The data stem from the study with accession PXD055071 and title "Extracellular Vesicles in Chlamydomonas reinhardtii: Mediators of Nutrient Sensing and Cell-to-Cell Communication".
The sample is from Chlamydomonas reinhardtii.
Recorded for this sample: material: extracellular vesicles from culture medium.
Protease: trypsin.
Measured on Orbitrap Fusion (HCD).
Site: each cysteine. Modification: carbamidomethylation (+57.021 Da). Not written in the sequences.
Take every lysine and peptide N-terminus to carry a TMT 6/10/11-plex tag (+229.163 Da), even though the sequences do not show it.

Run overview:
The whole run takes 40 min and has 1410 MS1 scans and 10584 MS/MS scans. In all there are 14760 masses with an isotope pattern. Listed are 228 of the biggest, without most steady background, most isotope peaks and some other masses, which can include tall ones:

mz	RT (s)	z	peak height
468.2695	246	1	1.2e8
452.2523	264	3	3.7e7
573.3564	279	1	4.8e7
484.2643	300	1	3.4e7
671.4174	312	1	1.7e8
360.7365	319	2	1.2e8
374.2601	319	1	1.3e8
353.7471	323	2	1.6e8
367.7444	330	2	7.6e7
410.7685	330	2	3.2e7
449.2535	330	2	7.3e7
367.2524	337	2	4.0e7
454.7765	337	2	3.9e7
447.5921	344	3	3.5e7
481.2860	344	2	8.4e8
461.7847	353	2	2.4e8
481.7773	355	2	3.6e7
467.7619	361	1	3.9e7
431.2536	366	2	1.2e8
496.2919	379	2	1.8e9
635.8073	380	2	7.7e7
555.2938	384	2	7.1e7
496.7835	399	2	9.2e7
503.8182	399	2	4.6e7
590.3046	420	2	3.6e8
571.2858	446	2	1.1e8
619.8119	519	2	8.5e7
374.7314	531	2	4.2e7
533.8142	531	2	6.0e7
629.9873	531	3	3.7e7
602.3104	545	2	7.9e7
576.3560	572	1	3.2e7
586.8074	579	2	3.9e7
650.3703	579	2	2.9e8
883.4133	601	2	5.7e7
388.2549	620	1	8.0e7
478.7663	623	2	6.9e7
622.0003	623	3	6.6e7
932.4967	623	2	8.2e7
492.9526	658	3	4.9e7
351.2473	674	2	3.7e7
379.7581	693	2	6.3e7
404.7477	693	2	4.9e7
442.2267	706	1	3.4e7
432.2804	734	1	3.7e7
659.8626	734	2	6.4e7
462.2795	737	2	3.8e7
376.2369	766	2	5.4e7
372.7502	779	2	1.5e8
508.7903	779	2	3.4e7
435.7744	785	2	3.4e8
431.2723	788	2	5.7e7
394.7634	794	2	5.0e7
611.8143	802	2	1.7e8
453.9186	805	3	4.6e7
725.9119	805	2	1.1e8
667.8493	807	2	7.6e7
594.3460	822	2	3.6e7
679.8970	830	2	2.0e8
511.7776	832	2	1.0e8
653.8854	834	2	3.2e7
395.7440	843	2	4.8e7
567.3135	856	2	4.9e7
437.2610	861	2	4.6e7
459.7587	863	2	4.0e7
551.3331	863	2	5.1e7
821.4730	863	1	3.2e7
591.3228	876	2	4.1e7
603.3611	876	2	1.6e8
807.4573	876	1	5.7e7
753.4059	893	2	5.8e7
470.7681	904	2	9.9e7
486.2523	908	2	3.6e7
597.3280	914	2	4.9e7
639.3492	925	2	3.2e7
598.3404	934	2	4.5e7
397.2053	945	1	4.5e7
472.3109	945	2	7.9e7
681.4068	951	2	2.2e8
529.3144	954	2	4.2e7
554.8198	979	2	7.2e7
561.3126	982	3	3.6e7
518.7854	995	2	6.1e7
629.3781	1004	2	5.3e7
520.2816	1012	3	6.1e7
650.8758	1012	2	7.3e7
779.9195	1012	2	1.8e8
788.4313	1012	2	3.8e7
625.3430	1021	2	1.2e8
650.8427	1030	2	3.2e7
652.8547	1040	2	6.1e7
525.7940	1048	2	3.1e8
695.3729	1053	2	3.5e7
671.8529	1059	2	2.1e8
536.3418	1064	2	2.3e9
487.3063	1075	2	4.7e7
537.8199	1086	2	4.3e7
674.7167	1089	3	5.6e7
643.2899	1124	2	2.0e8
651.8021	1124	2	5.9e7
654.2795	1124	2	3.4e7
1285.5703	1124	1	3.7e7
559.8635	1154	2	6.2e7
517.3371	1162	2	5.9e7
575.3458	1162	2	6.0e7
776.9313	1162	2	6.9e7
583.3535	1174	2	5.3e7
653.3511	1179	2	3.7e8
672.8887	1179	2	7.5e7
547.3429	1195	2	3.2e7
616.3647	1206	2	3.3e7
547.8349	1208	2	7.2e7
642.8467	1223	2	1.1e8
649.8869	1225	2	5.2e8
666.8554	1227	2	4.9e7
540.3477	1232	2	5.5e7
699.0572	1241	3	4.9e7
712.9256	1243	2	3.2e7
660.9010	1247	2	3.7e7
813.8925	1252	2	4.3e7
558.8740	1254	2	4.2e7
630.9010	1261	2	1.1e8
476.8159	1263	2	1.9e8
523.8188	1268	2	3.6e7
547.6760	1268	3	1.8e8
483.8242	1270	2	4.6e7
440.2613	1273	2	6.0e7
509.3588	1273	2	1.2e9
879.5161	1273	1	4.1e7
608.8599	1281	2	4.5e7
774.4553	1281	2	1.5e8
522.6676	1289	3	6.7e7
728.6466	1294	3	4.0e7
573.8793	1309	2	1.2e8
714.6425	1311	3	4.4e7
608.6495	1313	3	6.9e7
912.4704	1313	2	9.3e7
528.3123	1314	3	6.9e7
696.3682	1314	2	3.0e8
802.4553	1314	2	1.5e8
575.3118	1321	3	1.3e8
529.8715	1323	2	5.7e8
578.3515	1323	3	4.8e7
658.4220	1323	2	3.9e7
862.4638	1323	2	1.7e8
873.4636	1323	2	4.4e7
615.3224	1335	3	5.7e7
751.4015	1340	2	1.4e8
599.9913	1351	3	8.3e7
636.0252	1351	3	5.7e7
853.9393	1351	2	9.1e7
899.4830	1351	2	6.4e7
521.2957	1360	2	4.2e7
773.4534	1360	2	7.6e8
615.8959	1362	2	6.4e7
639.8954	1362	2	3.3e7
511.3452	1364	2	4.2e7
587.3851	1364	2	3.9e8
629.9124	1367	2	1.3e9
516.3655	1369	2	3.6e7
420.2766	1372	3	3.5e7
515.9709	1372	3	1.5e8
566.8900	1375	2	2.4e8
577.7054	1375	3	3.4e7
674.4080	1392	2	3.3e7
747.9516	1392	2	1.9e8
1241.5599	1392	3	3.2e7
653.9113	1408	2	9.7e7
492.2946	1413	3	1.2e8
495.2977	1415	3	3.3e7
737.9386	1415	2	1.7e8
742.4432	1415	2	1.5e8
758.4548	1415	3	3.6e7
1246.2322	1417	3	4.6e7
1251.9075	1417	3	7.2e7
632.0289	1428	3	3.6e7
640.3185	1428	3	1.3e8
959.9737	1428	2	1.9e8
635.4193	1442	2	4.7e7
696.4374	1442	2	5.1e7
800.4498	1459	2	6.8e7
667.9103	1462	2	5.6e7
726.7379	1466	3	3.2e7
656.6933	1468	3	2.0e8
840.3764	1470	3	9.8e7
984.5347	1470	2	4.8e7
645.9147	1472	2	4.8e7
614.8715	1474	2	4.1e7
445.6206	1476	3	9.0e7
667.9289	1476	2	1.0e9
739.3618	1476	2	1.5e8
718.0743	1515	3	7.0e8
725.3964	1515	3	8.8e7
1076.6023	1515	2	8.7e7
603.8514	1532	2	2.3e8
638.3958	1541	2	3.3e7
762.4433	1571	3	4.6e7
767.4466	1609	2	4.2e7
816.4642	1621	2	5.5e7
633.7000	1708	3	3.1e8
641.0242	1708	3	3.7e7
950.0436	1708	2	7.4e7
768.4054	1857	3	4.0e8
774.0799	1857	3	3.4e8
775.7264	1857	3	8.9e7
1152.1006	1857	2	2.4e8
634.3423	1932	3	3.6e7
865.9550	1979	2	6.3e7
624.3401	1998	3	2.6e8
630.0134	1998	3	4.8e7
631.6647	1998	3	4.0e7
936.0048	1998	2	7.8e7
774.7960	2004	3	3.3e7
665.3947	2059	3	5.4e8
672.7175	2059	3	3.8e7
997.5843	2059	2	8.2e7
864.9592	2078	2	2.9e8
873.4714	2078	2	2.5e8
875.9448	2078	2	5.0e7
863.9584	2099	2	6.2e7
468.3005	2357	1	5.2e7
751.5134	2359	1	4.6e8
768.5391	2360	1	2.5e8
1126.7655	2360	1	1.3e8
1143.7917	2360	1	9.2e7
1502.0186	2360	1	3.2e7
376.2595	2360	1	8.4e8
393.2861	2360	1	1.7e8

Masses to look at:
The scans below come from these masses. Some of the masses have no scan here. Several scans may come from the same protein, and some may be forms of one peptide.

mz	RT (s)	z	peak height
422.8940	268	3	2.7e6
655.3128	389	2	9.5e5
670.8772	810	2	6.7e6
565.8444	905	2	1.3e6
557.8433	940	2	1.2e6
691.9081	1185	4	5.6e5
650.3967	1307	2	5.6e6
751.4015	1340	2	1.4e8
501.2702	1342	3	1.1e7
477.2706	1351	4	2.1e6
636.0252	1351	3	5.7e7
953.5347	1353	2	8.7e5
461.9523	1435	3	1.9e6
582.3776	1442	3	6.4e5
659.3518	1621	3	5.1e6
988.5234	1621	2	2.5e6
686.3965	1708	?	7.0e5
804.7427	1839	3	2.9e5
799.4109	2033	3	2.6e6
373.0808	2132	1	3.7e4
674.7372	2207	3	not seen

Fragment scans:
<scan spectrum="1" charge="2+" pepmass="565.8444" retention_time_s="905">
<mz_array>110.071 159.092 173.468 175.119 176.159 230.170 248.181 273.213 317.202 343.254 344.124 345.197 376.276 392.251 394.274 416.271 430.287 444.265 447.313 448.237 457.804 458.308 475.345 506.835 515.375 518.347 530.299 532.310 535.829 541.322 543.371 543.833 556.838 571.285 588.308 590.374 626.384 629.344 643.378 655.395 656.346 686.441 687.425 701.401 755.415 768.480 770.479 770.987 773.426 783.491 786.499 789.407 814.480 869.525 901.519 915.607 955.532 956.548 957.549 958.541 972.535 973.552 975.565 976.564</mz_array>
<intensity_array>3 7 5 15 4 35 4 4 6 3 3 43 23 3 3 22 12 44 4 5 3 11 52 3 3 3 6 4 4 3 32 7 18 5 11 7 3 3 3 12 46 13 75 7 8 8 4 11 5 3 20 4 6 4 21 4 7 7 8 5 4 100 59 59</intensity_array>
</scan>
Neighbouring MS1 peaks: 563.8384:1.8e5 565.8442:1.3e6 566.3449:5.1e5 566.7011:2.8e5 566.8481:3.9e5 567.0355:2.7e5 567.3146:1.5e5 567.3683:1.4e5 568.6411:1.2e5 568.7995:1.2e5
Candidates:
1) SLLPQTSR - 90%
Matched peaks: 175.119 [y1] | 230.170 [tag ion] | 317.202 [b1] | 430.287 [b2] | 515.375 [a3] | 543.371 [b3] | 556.838 [prec-H2O^2] | 571.285 [y5-NH3] | 588.308 [y5] | 701.401 [y6] | 768.480 [b5] | 814.480 [y7] | 869.525 [b6] | 956.548 [b7] | 957.549 [b7+i]

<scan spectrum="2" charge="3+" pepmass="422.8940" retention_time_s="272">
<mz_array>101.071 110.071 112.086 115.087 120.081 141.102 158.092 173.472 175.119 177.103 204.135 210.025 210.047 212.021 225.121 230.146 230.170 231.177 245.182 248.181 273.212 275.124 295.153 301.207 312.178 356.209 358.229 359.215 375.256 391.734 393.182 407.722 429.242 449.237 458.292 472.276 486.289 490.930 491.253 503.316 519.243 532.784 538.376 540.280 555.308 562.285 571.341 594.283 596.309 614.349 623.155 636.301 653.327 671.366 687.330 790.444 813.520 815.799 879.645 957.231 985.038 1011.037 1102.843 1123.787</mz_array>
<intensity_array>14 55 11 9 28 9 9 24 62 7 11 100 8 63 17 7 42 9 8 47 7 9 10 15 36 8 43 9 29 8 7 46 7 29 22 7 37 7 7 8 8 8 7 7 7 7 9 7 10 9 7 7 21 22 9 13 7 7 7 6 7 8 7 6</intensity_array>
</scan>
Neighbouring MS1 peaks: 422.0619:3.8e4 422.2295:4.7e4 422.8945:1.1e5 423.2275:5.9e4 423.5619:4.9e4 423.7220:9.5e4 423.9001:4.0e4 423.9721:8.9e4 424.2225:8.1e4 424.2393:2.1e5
Candidates:
1) AGQQGFHHR - 99%
Matched peaks: 101.071 [immonium Q] | 110.071 [immonium H] | 112.086 [immonium R-NH3] | 120.081 [immonium F] | 158.092 [y1-NH3] | 175.119 [y1] | 225.121 [y3^2] | 230.170 [tag ion] | 273.212 [a1] | 295.153 [y2-NH3] | 301.207 [b1] | 312.178 [y2] | 358.229 [b2] | 449.237 [y3] | 458.292 [a3] | 486.289 [b3] | 596.309 [y4] | 614.349 [b4] | 636.301 [y5-NH3] | 653.327 [y5] | 671.366 [b5]

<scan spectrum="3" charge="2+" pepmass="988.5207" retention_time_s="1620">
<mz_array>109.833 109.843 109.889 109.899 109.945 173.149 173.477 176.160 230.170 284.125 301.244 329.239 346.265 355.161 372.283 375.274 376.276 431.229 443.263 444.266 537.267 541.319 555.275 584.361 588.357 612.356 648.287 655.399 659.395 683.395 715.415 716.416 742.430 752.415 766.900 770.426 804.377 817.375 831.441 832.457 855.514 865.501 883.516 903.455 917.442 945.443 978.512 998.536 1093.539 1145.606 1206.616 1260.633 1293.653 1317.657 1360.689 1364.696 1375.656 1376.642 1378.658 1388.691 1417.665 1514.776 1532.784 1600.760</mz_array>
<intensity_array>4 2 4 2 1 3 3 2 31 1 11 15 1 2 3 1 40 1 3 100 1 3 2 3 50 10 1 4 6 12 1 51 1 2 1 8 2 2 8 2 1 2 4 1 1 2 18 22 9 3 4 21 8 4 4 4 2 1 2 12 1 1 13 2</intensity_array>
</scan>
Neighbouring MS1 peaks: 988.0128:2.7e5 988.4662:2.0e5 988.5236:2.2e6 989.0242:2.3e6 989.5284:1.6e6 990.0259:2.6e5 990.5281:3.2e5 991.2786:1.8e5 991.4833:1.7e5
Candidates:
1) VDPAASLDFDGAPDK - 99%
Matched peaks: 230.170 [tag ion] | 284.125 [int DPA] | 301.244 [a1] | 329.239 [b1] | 355.161 [int DPAA] | 376.276 [y1] | 444.266 [b2] | 541.319 [b3] | 555.275 [int PAASLD] | 584.361 [a4] | 588.357 [y3] | 612.356 [b4] | 655.399 [a5] | 659.395 [y4] | 683.395 [b5] | 716.416 [y5] | 742.430 [a6] | 752.415 [b6-H2O] | 766.900 [y13^2] | 770.426 [b6] | 831.441 [y6] | 855.514 [a7] | 865.501 [b7-H2O] | 883.516 [b7] | 978.512 [y7] | 998.536 [b8] | 1093.539 [y8] | 1145.606 [b9] | 1206.616 [y9] | 1260.633 [b10] | 1293.653 [y10] | 1317.657 [b11] | 1360.689 [a12] | 1364.696 [y11] | 1388.691 [b12] | 1514.776 [y13-H2O] | 1532.784 [y13] | 1600.760 [b14]

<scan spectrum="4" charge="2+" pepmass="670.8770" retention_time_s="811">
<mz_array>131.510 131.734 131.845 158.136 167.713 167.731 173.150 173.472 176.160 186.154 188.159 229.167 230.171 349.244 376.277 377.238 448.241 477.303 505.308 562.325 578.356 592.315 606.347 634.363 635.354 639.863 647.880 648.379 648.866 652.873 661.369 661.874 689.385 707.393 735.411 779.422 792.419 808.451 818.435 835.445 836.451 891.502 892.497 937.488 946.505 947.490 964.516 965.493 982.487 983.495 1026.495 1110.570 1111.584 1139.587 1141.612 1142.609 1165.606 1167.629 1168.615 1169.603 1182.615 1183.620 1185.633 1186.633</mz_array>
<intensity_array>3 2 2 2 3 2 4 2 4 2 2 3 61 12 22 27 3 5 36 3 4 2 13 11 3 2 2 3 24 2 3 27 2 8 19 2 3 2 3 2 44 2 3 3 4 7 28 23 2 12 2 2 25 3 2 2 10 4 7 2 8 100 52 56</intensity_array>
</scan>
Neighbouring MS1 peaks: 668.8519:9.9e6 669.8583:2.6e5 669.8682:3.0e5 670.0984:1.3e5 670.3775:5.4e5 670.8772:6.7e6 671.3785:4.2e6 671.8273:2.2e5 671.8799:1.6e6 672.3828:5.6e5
Candidates:
1) FQTTEEK - 98%
Matched peaks: 230.171 [tag ion] | 349.244 [a1] | 376.277 [y1] | 377.238 [b1] | 477.303 [a2] | 578.356 [a3] | 606.347 [b3] | 634.363 [y3] | 661.874 [prec-H2O^2] | 689.385 [b4-H2O] | 707.393 [b4] | 735.411 [y4] | 818.435 [b5-H2O] | 836.451 [b5] | 937.488 [a6] | 946.505 [y6-H2O] | 947.490 [y6-NH3] | 964.516 [y6] | 965.493 [b6]

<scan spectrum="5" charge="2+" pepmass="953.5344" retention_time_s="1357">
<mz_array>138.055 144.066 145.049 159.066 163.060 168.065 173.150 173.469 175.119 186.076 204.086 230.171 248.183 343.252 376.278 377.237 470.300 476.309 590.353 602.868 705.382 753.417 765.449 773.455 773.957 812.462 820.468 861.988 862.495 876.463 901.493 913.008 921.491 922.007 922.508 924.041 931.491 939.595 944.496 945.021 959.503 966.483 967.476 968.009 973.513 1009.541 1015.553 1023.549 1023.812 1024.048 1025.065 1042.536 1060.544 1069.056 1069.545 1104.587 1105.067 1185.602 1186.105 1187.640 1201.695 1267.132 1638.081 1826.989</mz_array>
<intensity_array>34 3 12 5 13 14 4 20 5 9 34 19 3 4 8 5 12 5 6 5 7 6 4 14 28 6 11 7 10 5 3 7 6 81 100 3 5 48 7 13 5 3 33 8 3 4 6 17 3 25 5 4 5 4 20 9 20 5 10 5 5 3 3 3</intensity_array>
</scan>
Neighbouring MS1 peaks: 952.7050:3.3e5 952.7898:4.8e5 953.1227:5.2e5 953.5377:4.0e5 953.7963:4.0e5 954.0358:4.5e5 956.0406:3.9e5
Candidates:
1) FVNDFDPNRPVK - 98%
Matched peaks: 230.171 [tag ion] | 376.278 [y1] | 377.237 [b1] | 470.300 [y6^2] | 476.309 [b2] | 590.353 [b3] | 705.382 [b4] | 939.595 [y6] | 945.021 [prec-NH3^2] | 967.476 [b6] | 1201.695 [y8]

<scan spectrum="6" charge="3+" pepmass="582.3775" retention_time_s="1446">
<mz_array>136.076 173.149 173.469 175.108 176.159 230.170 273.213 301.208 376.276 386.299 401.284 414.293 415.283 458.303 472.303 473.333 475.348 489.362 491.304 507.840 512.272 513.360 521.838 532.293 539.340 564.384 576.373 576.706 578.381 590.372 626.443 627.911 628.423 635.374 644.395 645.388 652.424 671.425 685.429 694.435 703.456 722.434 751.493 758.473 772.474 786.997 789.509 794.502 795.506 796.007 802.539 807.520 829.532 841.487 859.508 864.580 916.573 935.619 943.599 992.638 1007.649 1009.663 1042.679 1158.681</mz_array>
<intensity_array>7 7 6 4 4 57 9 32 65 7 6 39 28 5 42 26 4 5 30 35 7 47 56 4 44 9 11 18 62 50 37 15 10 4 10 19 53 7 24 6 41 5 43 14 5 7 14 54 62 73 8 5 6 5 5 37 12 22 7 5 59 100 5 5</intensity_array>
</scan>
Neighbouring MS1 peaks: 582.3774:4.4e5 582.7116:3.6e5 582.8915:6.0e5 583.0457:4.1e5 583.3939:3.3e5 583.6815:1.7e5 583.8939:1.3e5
Candidates:
1) KLENVLVDK - 99%
Matched peaks: 230.170 [tag ion] | 376.276 [y1] | 415.283 [b3^2] | 472.303 [b4^2] | 491.304 [y2] | 521.838 [b5^2] | 576.373 [prec-H2O^3] | 576.706 [prec-NH3^3] | 578.381 [b6^2] | 590.372 [y3] | 627.911 [b7^2] | 685.429 [b8^2] | 703.456 [y4] | 916.573 [y6] | 943.599 [b4] | 1042.679 [b5] | 1158.681 [y8]

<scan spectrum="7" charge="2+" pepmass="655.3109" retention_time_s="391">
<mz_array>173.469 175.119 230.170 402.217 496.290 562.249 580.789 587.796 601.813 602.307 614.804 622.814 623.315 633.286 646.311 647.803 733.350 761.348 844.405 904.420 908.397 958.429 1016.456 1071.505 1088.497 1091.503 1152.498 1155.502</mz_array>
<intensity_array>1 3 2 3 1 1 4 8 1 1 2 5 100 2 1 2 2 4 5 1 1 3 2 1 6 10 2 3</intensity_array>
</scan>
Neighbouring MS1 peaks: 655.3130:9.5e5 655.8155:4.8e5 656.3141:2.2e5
Candidates:
1) GDCAQM[Oxidation]NLR - 90%
Matched peaks: 175.119 [y1] | 230.170 [tag ion] | 402.217 [b2] | 562.249 [b3] | 623.315 [prec-CH4SO^2] | 633.286 [b4] | 646.311 [prec-H2O^2] | 733.350 [a5] | 761.348 [b5] | 844.405 [y7-CH4SO] | 958.429 [b7-CH4SO] | 1071.505 [b8-CH4SO]

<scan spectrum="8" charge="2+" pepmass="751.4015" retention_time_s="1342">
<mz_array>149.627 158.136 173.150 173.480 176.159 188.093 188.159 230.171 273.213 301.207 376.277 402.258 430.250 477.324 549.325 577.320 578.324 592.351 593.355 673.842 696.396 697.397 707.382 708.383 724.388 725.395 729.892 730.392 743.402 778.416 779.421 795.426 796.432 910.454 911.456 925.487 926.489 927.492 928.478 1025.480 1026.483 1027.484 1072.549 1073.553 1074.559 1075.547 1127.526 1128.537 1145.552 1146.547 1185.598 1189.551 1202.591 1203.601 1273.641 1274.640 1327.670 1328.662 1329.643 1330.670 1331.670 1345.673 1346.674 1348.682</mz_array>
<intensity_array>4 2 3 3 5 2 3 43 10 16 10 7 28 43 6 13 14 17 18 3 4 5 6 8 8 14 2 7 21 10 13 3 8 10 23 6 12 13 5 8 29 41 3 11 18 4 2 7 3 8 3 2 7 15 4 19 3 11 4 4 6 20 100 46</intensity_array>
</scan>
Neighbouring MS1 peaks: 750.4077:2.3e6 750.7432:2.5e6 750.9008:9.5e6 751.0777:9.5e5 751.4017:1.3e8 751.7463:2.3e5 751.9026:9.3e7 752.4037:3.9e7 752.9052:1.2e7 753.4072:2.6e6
Candidates:
1) AEFFADDTK - 99%
Matched peaks: 230.171 [tag ion] | 273.213 [a1] | 301.207 [b1] | 376.277 [y1] | 402.258 [a2] | 430.250 [b2] | 477.324 [y2] | 549.325 [a3] | 577.320 [b3] | 592.351 [y3] | 696.396 [a4] | 707.382 [y4] | 724.388 [b4] | 778.416 [y5] | 795.426 [b5] | 910.454 [b6] | 925.487 [y6] | 1025.480 [b7] | 1072.549 [y7]

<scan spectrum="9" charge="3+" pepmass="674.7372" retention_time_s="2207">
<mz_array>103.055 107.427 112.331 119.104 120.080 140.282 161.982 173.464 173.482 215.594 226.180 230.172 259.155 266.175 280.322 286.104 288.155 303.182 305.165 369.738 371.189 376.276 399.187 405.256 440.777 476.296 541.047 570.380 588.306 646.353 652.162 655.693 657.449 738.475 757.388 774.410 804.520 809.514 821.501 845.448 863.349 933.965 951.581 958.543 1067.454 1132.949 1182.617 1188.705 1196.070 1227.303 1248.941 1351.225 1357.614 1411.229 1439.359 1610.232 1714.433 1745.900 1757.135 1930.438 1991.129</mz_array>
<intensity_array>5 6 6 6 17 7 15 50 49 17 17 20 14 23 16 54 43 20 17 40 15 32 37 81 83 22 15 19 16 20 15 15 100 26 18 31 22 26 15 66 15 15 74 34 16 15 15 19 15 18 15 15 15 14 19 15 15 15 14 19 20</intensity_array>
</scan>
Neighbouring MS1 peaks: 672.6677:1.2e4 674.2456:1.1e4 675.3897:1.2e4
Candidates:
1) LVAGPAAAALLAQTIEQR - 99%
Matched peaks: 230.172 [tag ion] | 303.182 [y2] | 570.380 [b4] | 646.353 [y5] | 738.475 [b6] | 757.388 [y6-NH3] | 774.410 [y6] | 809.514 [b7] | 845.448 [y7] | 951.581 [b9] | 958.543 [y8]

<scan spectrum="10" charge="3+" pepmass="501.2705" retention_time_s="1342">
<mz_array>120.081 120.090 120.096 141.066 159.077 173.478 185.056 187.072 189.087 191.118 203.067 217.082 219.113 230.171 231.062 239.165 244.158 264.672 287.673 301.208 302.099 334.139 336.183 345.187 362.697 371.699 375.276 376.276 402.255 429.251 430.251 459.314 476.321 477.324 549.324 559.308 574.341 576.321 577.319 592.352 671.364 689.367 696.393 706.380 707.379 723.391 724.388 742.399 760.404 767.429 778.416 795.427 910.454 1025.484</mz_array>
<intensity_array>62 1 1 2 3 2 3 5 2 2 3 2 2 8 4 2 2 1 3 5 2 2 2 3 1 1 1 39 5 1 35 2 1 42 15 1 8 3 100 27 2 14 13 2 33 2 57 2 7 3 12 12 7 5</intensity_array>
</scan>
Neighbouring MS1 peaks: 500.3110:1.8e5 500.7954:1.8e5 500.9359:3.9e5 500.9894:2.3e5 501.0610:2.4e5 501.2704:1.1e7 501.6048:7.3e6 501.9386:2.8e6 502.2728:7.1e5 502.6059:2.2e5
Same neutral mass as scan 8, in a different charge state and at about the same time. Recurring here: scan 8's b5, b6, b7, y1, y2, y3, y4 and y5.
Candidates:
1) AEFFADDTK - 99%
Matched peaks: 120.081 [immonium F] | 159.077 [int AD-CO] | 187.072 [int AD] | 189.087 [int DT-CO] | 191.118 [int FA-CO] | 203.067 [int DD-CO] | 217.082 [int DT] | 219.113 [int FA] | 230.171 [tag ion] | 231.062 [int DD] | 239.165 [y2^2] | 287.673 [y3-H2O^2] | 301.208 [b1] | 302.099 [int ADD] | 334.139 [int FAD] | 345.187 [y4-H2O^2] | 376.276 [y1] | 402.255 [a2] | 430.251 [b2] | 459.314 [y2-H2O] | 477.324 [y2] | 549.324 [a3] | 559.308 [b3-H2O] | 574.341 [y3-H2O] | 577.319 [b3] | 592.352 [y3] | 689.367 [y4-H2O] | 696.393 [a4] | 706.380 [b4-H2O] | 707.379 [y4] | 724.388 [b4] | 760.404 [y5-H2O] | 767.429 [a5] | 778.416 [y5] | 795.427 [b5] | 910.454 [b6] | 1025.484 [b7]

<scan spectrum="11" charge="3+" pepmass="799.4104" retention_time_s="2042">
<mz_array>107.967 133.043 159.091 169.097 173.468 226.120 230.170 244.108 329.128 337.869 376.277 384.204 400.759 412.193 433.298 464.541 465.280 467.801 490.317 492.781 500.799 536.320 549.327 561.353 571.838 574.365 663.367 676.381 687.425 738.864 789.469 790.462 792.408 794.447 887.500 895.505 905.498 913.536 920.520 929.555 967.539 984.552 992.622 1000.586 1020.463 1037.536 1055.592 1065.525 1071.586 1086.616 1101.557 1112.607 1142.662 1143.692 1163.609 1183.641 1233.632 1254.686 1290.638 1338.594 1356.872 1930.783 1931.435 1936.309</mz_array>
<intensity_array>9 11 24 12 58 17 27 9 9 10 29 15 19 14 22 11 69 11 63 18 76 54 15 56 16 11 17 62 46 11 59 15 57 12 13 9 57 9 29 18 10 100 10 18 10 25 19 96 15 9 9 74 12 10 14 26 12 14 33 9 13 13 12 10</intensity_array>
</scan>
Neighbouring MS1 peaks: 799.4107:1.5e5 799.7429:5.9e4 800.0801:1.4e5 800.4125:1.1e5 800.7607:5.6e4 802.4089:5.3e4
Candidates:
1) GYVNELCPAGWMLDAGGK - 99%
Matched peaks: 133.043 [immonium C(cam)] | 159.091 [immonium W] | 226.120 [int PAG] | 230.170 [tag ion] | 329.128 [int CPA] | 376.277 [y1] | 433.298 [y2] | 490.317 [y3] | 549.327 [b3] | 561.353 [y4] | 663.367 [b4] | 676.381 [y5] | 789.469 [y6] | 792.408 [b5] | 887.500 [b6-H2O] | 905.498 [b6] | 920.520 [y7] | 1037.536 [a7] | 1065.525 [b7] | 1163.609 [y9] | 1233.632 [b9] | 1290.638 [b10]

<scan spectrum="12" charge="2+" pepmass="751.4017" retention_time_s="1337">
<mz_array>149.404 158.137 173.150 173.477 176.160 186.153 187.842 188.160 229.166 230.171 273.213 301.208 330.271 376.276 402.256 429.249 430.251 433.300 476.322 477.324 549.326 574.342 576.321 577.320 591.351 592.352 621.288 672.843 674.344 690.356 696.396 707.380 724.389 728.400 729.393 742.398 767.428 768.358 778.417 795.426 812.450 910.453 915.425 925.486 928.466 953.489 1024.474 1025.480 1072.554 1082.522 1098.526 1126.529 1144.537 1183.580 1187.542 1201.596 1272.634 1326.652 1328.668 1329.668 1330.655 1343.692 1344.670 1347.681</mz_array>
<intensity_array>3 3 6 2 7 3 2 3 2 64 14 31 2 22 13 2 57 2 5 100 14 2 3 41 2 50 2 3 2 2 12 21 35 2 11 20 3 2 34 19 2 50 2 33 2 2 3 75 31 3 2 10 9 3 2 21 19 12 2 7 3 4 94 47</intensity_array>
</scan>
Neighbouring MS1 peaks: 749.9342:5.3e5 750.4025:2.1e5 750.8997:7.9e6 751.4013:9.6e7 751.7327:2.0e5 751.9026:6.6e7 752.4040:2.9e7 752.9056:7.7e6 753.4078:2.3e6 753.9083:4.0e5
Same precursor as scan 8 and at about the same time. Shared peaks include that scan's b7, y1, y2, y3, y4, y5, y6 and y7.
Candidates:
1) AEFFADDTK - 99%
Matched peaks: 230.171 [tag ion] | 273.213 [a1] | 301.208 [b1] | 376.276 [y1] | 402.256 [a2] | 430.251 [b2] | 477.324 [y2] | 549.326 [a3] | 574.342 [y3-H2O] | 577.320 [b3] | 592.352 [y3] | 690.356 [y4-NH3] | 696.396 [a4] | 707.380 [y4] | 724.389 [b4] | 742.398 [prec-H2O^2] | 767.428 [a5] | 778.417 [y5] | 795.426 [b5] | 910.453 [b6] | 925.486 [y6] | 1025.480 [b7] | 1072.554 [y7] | 1098.526 [a8] | 1126.529 [b8] | 1183.580 [y8-H2O] | 1201.596 [y8]

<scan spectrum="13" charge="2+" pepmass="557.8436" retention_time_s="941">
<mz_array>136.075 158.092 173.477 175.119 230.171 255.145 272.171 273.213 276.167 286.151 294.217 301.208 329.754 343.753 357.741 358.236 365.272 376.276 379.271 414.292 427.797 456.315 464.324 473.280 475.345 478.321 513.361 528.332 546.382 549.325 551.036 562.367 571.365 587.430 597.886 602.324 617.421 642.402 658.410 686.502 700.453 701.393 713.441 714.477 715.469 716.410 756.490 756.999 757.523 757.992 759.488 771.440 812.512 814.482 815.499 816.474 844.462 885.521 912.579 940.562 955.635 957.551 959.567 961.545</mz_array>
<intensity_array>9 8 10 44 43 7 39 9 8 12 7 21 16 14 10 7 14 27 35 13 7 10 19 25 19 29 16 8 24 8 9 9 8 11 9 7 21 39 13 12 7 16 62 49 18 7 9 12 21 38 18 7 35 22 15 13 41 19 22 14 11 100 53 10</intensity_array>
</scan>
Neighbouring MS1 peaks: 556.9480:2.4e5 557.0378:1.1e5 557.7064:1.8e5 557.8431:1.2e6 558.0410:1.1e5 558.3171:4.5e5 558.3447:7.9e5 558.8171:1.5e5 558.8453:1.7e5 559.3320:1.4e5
Candidates:
1) ALVEAVQR - 99%
Matched peaks: 158.092 [y1-NH3] | 175.119 [y1] | 230.171 [tag ion] | 273.213 [a1] | 286.151 [y2-NH3] | 301.208 [b1] | 414.292 [b2] | 473.280 [y4] | 513.361 [b3] | 549.325 [prec-NH3^2] | 602.324 [y5] | 642.402 [b4] | 701.393 [y6] | 713.441 [b5] | 812.512 [b6] | 814.482 [y7] | 940.562 [b7]

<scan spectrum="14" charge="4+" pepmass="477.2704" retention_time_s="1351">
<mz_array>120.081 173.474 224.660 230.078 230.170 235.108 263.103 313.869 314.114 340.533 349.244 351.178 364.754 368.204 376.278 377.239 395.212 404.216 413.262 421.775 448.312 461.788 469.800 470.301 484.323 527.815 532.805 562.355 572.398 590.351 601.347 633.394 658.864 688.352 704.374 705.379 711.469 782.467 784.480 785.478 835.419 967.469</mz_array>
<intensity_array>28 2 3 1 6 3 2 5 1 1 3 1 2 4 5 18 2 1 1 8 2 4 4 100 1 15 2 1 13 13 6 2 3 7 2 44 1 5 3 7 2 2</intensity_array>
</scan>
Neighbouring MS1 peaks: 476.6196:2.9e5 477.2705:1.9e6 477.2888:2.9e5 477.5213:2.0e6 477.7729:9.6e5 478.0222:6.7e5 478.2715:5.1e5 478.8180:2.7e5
The same neutral mass as scan 5, at another charge and at about the same time. Recurring here: scan 5's b1, b3, b4, b6, y1 and y6^2.
Candidates:
1) FVNDFDPNRPVK - 99%
Matched peaks: 120.081 [immonium F] | 230.078 [int ND] | 230.170 [tag ion] | 235.108 [int DF-CO] | 263.103 [int DF] | 313.869 [y6^3] | 349.244 [a1] | 364.754 [y4^2] | 368.204 [int PNR] | 376.278 [y1] | 377.239 [b1] | 413.262 [y5-NH3^2] | 421.775 [y5^2] | 448.312 [a2] | 461.788 [y6-NH3^2] | 470.301 [y6^2] | 527.815 [y7^2] | 562.355 [a3] | 572.398 [y3] | 590.351 [b3] | 601.347 [y8^2] | 658.864 [y9^2] | 688.352 [b4-NH3] | 705.379 [b4] | 711.469 [y4-NH3] | 835.419 [b5-NH3] | 967.469 [b6]

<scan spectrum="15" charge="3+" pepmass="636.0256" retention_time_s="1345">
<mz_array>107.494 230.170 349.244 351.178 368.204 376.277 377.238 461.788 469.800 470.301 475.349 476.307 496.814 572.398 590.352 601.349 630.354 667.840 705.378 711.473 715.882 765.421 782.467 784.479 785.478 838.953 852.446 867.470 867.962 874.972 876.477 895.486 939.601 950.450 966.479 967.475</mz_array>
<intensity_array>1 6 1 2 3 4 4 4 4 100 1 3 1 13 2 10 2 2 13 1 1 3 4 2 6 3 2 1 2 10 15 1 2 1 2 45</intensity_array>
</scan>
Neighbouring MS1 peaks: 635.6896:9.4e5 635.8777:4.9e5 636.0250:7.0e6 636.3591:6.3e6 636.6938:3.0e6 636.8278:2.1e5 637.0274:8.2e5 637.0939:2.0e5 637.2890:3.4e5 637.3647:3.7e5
Same neutral mass as scan 5, in a different charge state and at about the same time. The peaks in common include scan 5's b1, b2, b3, b4, b6, y1, y6 and y6^2.
Candidates:
1) FVNDFDPNRPVK - 99%
Matched peaks: 230.170 [tag ion] | 349.244 [a1] | 368.204 [int PNR] | 376.277 [y1] | 377.238 [b1] | 461.788 [y6-NH3^2] | 470.301 [y6^2] | 475.349 [y2] | 476.307 [b2] | 572.398 [y3] | 590.352 [b3] | 601.349 [y8^2] | 630.354 [prec-NH3^3] | 667.840 [b9^2] | 705.378 [b4] | 711.473 [y4-NH3] | 715.882 [y10^2] | 765.421 [y11^2] | 852.446 [b5] | 939.601 [y6] | 950.450 [b6-NH3] | 967.475 [b6]

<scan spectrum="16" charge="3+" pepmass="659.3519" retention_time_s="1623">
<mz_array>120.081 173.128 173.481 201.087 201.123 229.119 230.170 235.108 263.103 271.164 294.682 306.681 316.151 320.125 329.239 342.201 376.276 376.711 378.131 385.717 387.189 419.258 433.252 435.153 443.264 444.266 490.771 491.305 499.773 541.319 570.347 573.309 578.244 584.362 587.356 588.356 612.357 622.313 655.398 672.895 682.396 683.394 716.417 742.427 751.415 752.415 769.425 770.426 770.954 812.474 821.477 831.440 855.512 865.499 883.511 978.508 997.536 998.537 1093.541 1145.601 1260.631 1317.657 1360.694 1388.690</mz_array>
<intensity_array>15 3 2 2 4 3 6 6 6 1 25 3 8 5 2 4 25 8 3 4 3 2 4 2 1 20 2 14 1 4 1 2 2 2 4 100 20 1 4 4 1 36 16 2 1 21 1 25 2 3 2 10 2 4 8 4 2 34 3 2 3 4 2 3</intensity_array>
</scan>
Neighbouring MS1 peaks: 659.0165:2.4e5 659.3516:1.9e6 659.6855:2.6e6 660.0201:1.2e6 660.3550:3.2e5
Same neutral mass as scan 3, at another charge and at about the same time. Shared peaks include that scan's b11, b12, y1, y3, y5, y6, y7 and y8.
Candidates:
1) VDPAASLDFDGAPDK - 99%
Matched peaks: 120.081 [immonium F] | 173.128 [int SL-CO] | 201.123 [int SL] | 229.119 [int LD] | 230.170 [tag ion] | 235.108 [int DF-CO] | 263.103 [int DF] | 294.682 [y3^2] | 316.151 [int SLD] | 320.125 [int FDG] | 329.239 [b1] | 376.276 [y1] | 378.131 [int DFD] | 387.189 [int ASLD] | 435.153 [int DFDG] | 444.266 [b2] | 491.305 [y2] | 541.319 [b3] | 570.347 [y3-H2O] | 584.362 [a4] | 588.356 [y3] | 612.357 [b4] | 655.398 [a5] | 683.394 [b5] | 716.417 [y5] | 742.427 [a6] | 752.415 [b6-H2O] | 770.426 [b6] | 831.440 [y6] | 855.512 [a7] | 865.499 [b7-H2O] | 883.511 [b7] | 978.508 [y7] | 998.537 [b8] | 1093.541 [y8] | 1145.601 [b9] | 1260.631 [b10] | 1317.657 [b11] | 1360.694 [a12] | 1388.690 [b12]

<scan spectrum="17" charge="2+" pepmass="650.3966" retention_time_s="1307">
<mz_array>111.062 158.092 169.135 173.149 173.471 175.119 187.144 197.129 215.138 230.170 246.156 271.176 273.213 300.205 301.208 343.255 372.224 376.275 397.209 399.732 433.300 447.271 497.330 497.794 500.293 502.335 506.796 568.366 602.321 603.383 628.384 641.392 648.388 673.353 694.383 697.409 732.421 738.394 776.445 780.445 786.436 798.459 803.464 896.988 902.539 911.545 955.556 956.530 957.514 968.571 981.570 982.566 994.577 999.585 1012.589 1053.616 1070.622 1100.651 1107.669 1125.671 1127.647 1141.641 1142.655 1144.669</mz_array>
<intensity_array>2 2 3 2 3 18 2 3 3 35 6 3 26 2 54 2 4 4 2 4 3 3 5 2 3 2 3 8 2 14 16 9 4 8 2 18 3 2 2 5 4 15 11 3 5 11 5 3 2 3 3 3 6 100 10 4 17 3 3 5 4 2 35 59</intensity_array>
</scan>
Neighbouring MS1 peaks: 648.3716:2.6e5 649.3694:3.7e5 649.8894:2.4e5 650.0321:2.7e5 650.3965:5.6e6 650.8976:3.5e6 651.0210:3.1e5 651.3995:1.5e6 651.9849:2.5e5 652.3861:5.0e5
Candidates:
1) APVAETLTLR - 99%
Matched peaks: 158.092 [y1-NH3] | 169.135 [int PV-CO] | 175.119 [y1] | 187.144 [int TL-CO] | 197.129 [int PV] | 215.138 [int TL] | 230.170 [tag ion] | 271.176 [y2-NH3] | 273.213 [a1] | 301.208 [b1] | 372.224 [y3-NH3] | 397.209 [int PVAE] | 497.330 [b3] | 500.293 [y9^2] | 502.335 [y4] | 568.366 [b4] | 603.383 [y5] | 641.392 [prec-H2O^2] | 697.409 [b5] | 732.421 [y6] | 780.445 [b6-H2O] | 786.436 [y7-NH3] | 798.459 [b6] | 803.464 [y7] | 902.539 [y8] | 911.545 [b7] | 981.570 [y9-H2O] | 982.566 [y9-NH3] | 994.577 [b8-H2O] | 999.585 [y9] | 1012.589 [b8] | 1107.669 [b9-H2O] | 1125.671 [b9]

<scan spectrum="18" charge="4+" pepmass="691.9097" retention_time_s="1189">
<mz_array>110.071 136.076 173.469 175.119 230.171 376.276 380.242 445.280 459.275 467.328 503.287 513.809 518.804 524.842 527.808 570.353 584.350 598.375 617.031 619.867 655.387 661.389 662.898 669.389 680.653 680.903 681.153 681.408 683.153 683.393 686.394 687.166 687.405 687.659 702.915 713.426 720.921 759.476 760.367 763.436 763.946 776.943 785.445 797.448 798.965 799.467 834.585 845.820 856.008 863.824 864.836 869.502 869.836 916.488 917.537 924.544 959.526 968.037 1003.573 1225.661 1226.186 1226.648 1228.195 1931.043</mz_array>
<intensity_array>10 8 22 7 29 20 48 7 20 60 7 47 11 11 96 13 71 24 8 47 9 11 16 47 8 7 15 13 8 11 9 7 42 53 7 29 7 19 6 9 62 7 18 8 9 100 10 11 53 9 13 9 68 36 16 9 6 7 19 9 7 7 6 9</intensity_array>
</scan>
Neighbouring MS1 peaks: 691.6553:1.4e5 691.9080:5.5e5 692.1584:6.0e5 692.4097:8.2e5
Candidates:
1) KGDASHLATTEFDVTKK - 99%
Matched peaks: 110.071 [immonium H] | 230.171 [tag ion] | 376.276 [y1] | 380.242 [b3^2] | 459.275 [b5^2] | 467.328 [y4^2] | 518.804 [b6-H2O^2] | 524.842 [y5^2] | 527.808 [b6^2] | 584.350 [b7^2] | 598.375 [y6^2] | 619.867 [b8^2] | 661.389 [b9-H2O^2] | 662.898 [y7^2] | 669.389 [y14^3] | 687.405 [prec-H2O^4] | 687.659 [prec-NH3^4] | 713.426 [y8^2] | 720.921 [b10^2] | 759.476 [b3] | 763.946 [y9^2] | 785.445 [b11^2] | 799.467 [y10^2] | 834.585 [y3] | 856.008 [y11^2] | 916.488 [b13^2] | 917.537 [b5] | 924.544 [y12^2] | 959.526 [y13-NH3^2] | 968.037 [y13^2] | 1003.573 [y14^2] | 1931.043 [b14]

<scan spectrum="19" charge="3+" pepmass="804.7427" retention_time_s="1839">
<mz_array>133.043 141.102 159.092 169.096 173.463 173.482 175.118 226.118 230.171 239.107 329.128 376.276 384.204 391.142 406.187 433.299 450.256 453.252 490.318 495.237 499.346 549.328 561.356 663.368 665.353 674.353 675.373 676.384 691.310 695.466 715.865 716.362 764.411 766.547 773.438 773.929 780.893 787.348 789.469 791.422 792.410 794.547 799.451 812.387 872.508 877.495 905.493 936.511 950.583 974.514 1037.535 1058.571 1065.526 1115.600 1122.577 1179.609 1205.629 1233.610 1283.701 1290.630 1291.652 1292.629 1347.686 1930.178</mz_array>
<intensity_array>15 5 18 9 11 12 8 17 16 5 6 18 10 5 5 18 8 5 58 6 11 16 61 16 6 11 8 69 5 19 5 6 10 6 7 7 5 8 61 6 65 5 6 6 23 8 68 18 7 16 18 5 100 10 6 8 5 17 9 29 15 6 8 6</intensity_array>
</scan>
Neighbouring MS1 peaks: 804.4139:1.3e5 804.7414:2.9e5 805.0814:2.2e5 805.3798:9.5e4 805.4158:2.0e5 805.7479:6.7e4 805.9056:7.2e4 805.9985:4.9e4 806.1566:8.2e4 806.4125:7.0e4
Against scan 11, the neutral mass is about 16.00 Da heavier. Recurring here: that scan's b9, b10, y1, y2, y3, y4, y5 and y6. Moved by the same mass: scan 11's y7 to 936.511, y9 to 1179.609.
Candidates:
1) GYVNELCPAGWM[Oxidation]LDAGGK - 99%
Matched peaks: 133.043 [immonium C(cam)] | 141.102 [int PA-CO] | 159.092 [immonium W] | 169.096 [int PA] | 226.118 [int PAG] | 230.171 [tag ion] | 329.128 [int CPA] | 376.276 [y1] | 391.142 [int GWM[Oxidation]] | 433.299 [y2] | 450.256 [b2] | 490.318 [y3] | 549.328 [b3] | 561.356 [y4] | 663.368 [b4] | 665.353 [y11-H2O^2] | 674.353 [y11^2] | 676.384 [y5] | 764.411 [a5] | 789.469 [y6] | 792.410 [b5] | 872.508 [y7-CH4SO] | 877.495 [a6] | 905.493 [b6] | 936.511 [y7] | 1037.535 [a7] | 1065.526 [b7] | 1115.600 [y9-CH4SO] | 1122.577 [y8] | 1179.609 [y9] | 1205.629 [a9] | 1233.610 [b9] | 1283.701 [y11-CH4SO] | 1290.630 [b10] | 1347.686 [y11]

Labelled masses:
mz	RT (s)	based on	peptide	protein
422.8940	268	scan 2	AGQQGFHHR	Uncharacterized protein (A8ID84)
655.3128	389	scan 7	GDCAQM[Oxidation]NLR	Pherophorin domain-containing protein (A0A2K3DW03)
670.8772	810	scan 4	FQTTEEK	Uncharacterized protein (A8ID84)
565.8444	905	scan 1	SLLPQTSR	Uncharacterized protein (A8ID84)
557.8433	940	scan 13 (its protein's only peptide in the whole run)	ALVEAVQR	Nucleolar complex protein 2 (A0A2K3DE77) (rests on one peptide)
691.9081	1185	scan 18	KGDASHLATTEFDVTKK	Uncharacterized protein (A8ID84)
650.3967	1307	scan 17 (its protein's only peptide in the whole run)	APVAETLTLR	Flagellar-associated protein (A8JEJ6) (rests on one peptide)
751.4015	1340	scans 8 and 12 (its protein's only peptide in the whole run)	AEFFADDTK	Pherophorin-C6 protein (Q3HTK1) (rests on one peptide)
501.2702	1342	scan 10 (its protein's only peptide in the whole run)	AEFFADDTK	Pherophorin-C6 protein (Q3HTK1) (rests on one peptide)
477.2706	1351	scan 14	FVNDFDPNRPVK	Pherophorin domain-containing protein (A0A2K3DW03)
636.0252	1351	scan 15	FVNDFDPNRPVK	Pherophorin domain-containing protein (A0A2K3DW03)
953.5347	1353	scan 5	FVNDFDPNRPVK	Pherophorin domain-containing protein (A0A2K3DW03)
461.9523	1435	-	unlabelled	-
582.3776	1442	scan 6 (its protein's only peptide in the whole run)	KLENVLVDK	Peptidyl-prolyl cis-trans isomerase (A8IVQ7) (rests on one peptide)
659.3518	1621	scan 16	VDPAASLDFDGAPDK	Pherophorin domain-containing protein (A0A2K3DW03)
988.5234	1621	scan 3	VDPAASLDFDGAPDK	Pherophorin domain-containing protein (A0A2K3DW03)
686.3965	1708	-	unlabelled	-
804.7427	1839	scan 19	GYVNELCPAGWM[Oxidation]LDAGGK	Pherophorin domain-containing protein (A0A2K3DW03)
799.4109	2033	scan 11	GYVNELCPAGWMLDAGGK	Pherophorin domain-containing protein (A0A2K3DW03)
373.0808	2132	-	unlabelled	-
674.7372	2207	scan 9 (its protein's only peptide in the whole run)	LVAGPAAAALLAQTIEQR	Uncharacterized protein (A0A2K3D3G3) (rests on one peptide)

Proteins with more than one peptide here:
- Scans 1, 2, 4 and 18: 4 peptides of Uncharacterized protein (CHLRE_10g417700v5, A8ID84). These scans cover residues 267-275, 288-304, 342-349 and 371-377 of its 386 residues.
- Scans 3, 5, 7, 11, 14, 15, 16 and 19: 4 peptides of Pherophorin domain-containing protein (CHLRE_03g155300v5, A0A2K3DW03). These scans cover residues 300-308, 516-527, 534-551 and 616-630 of its 756 residues.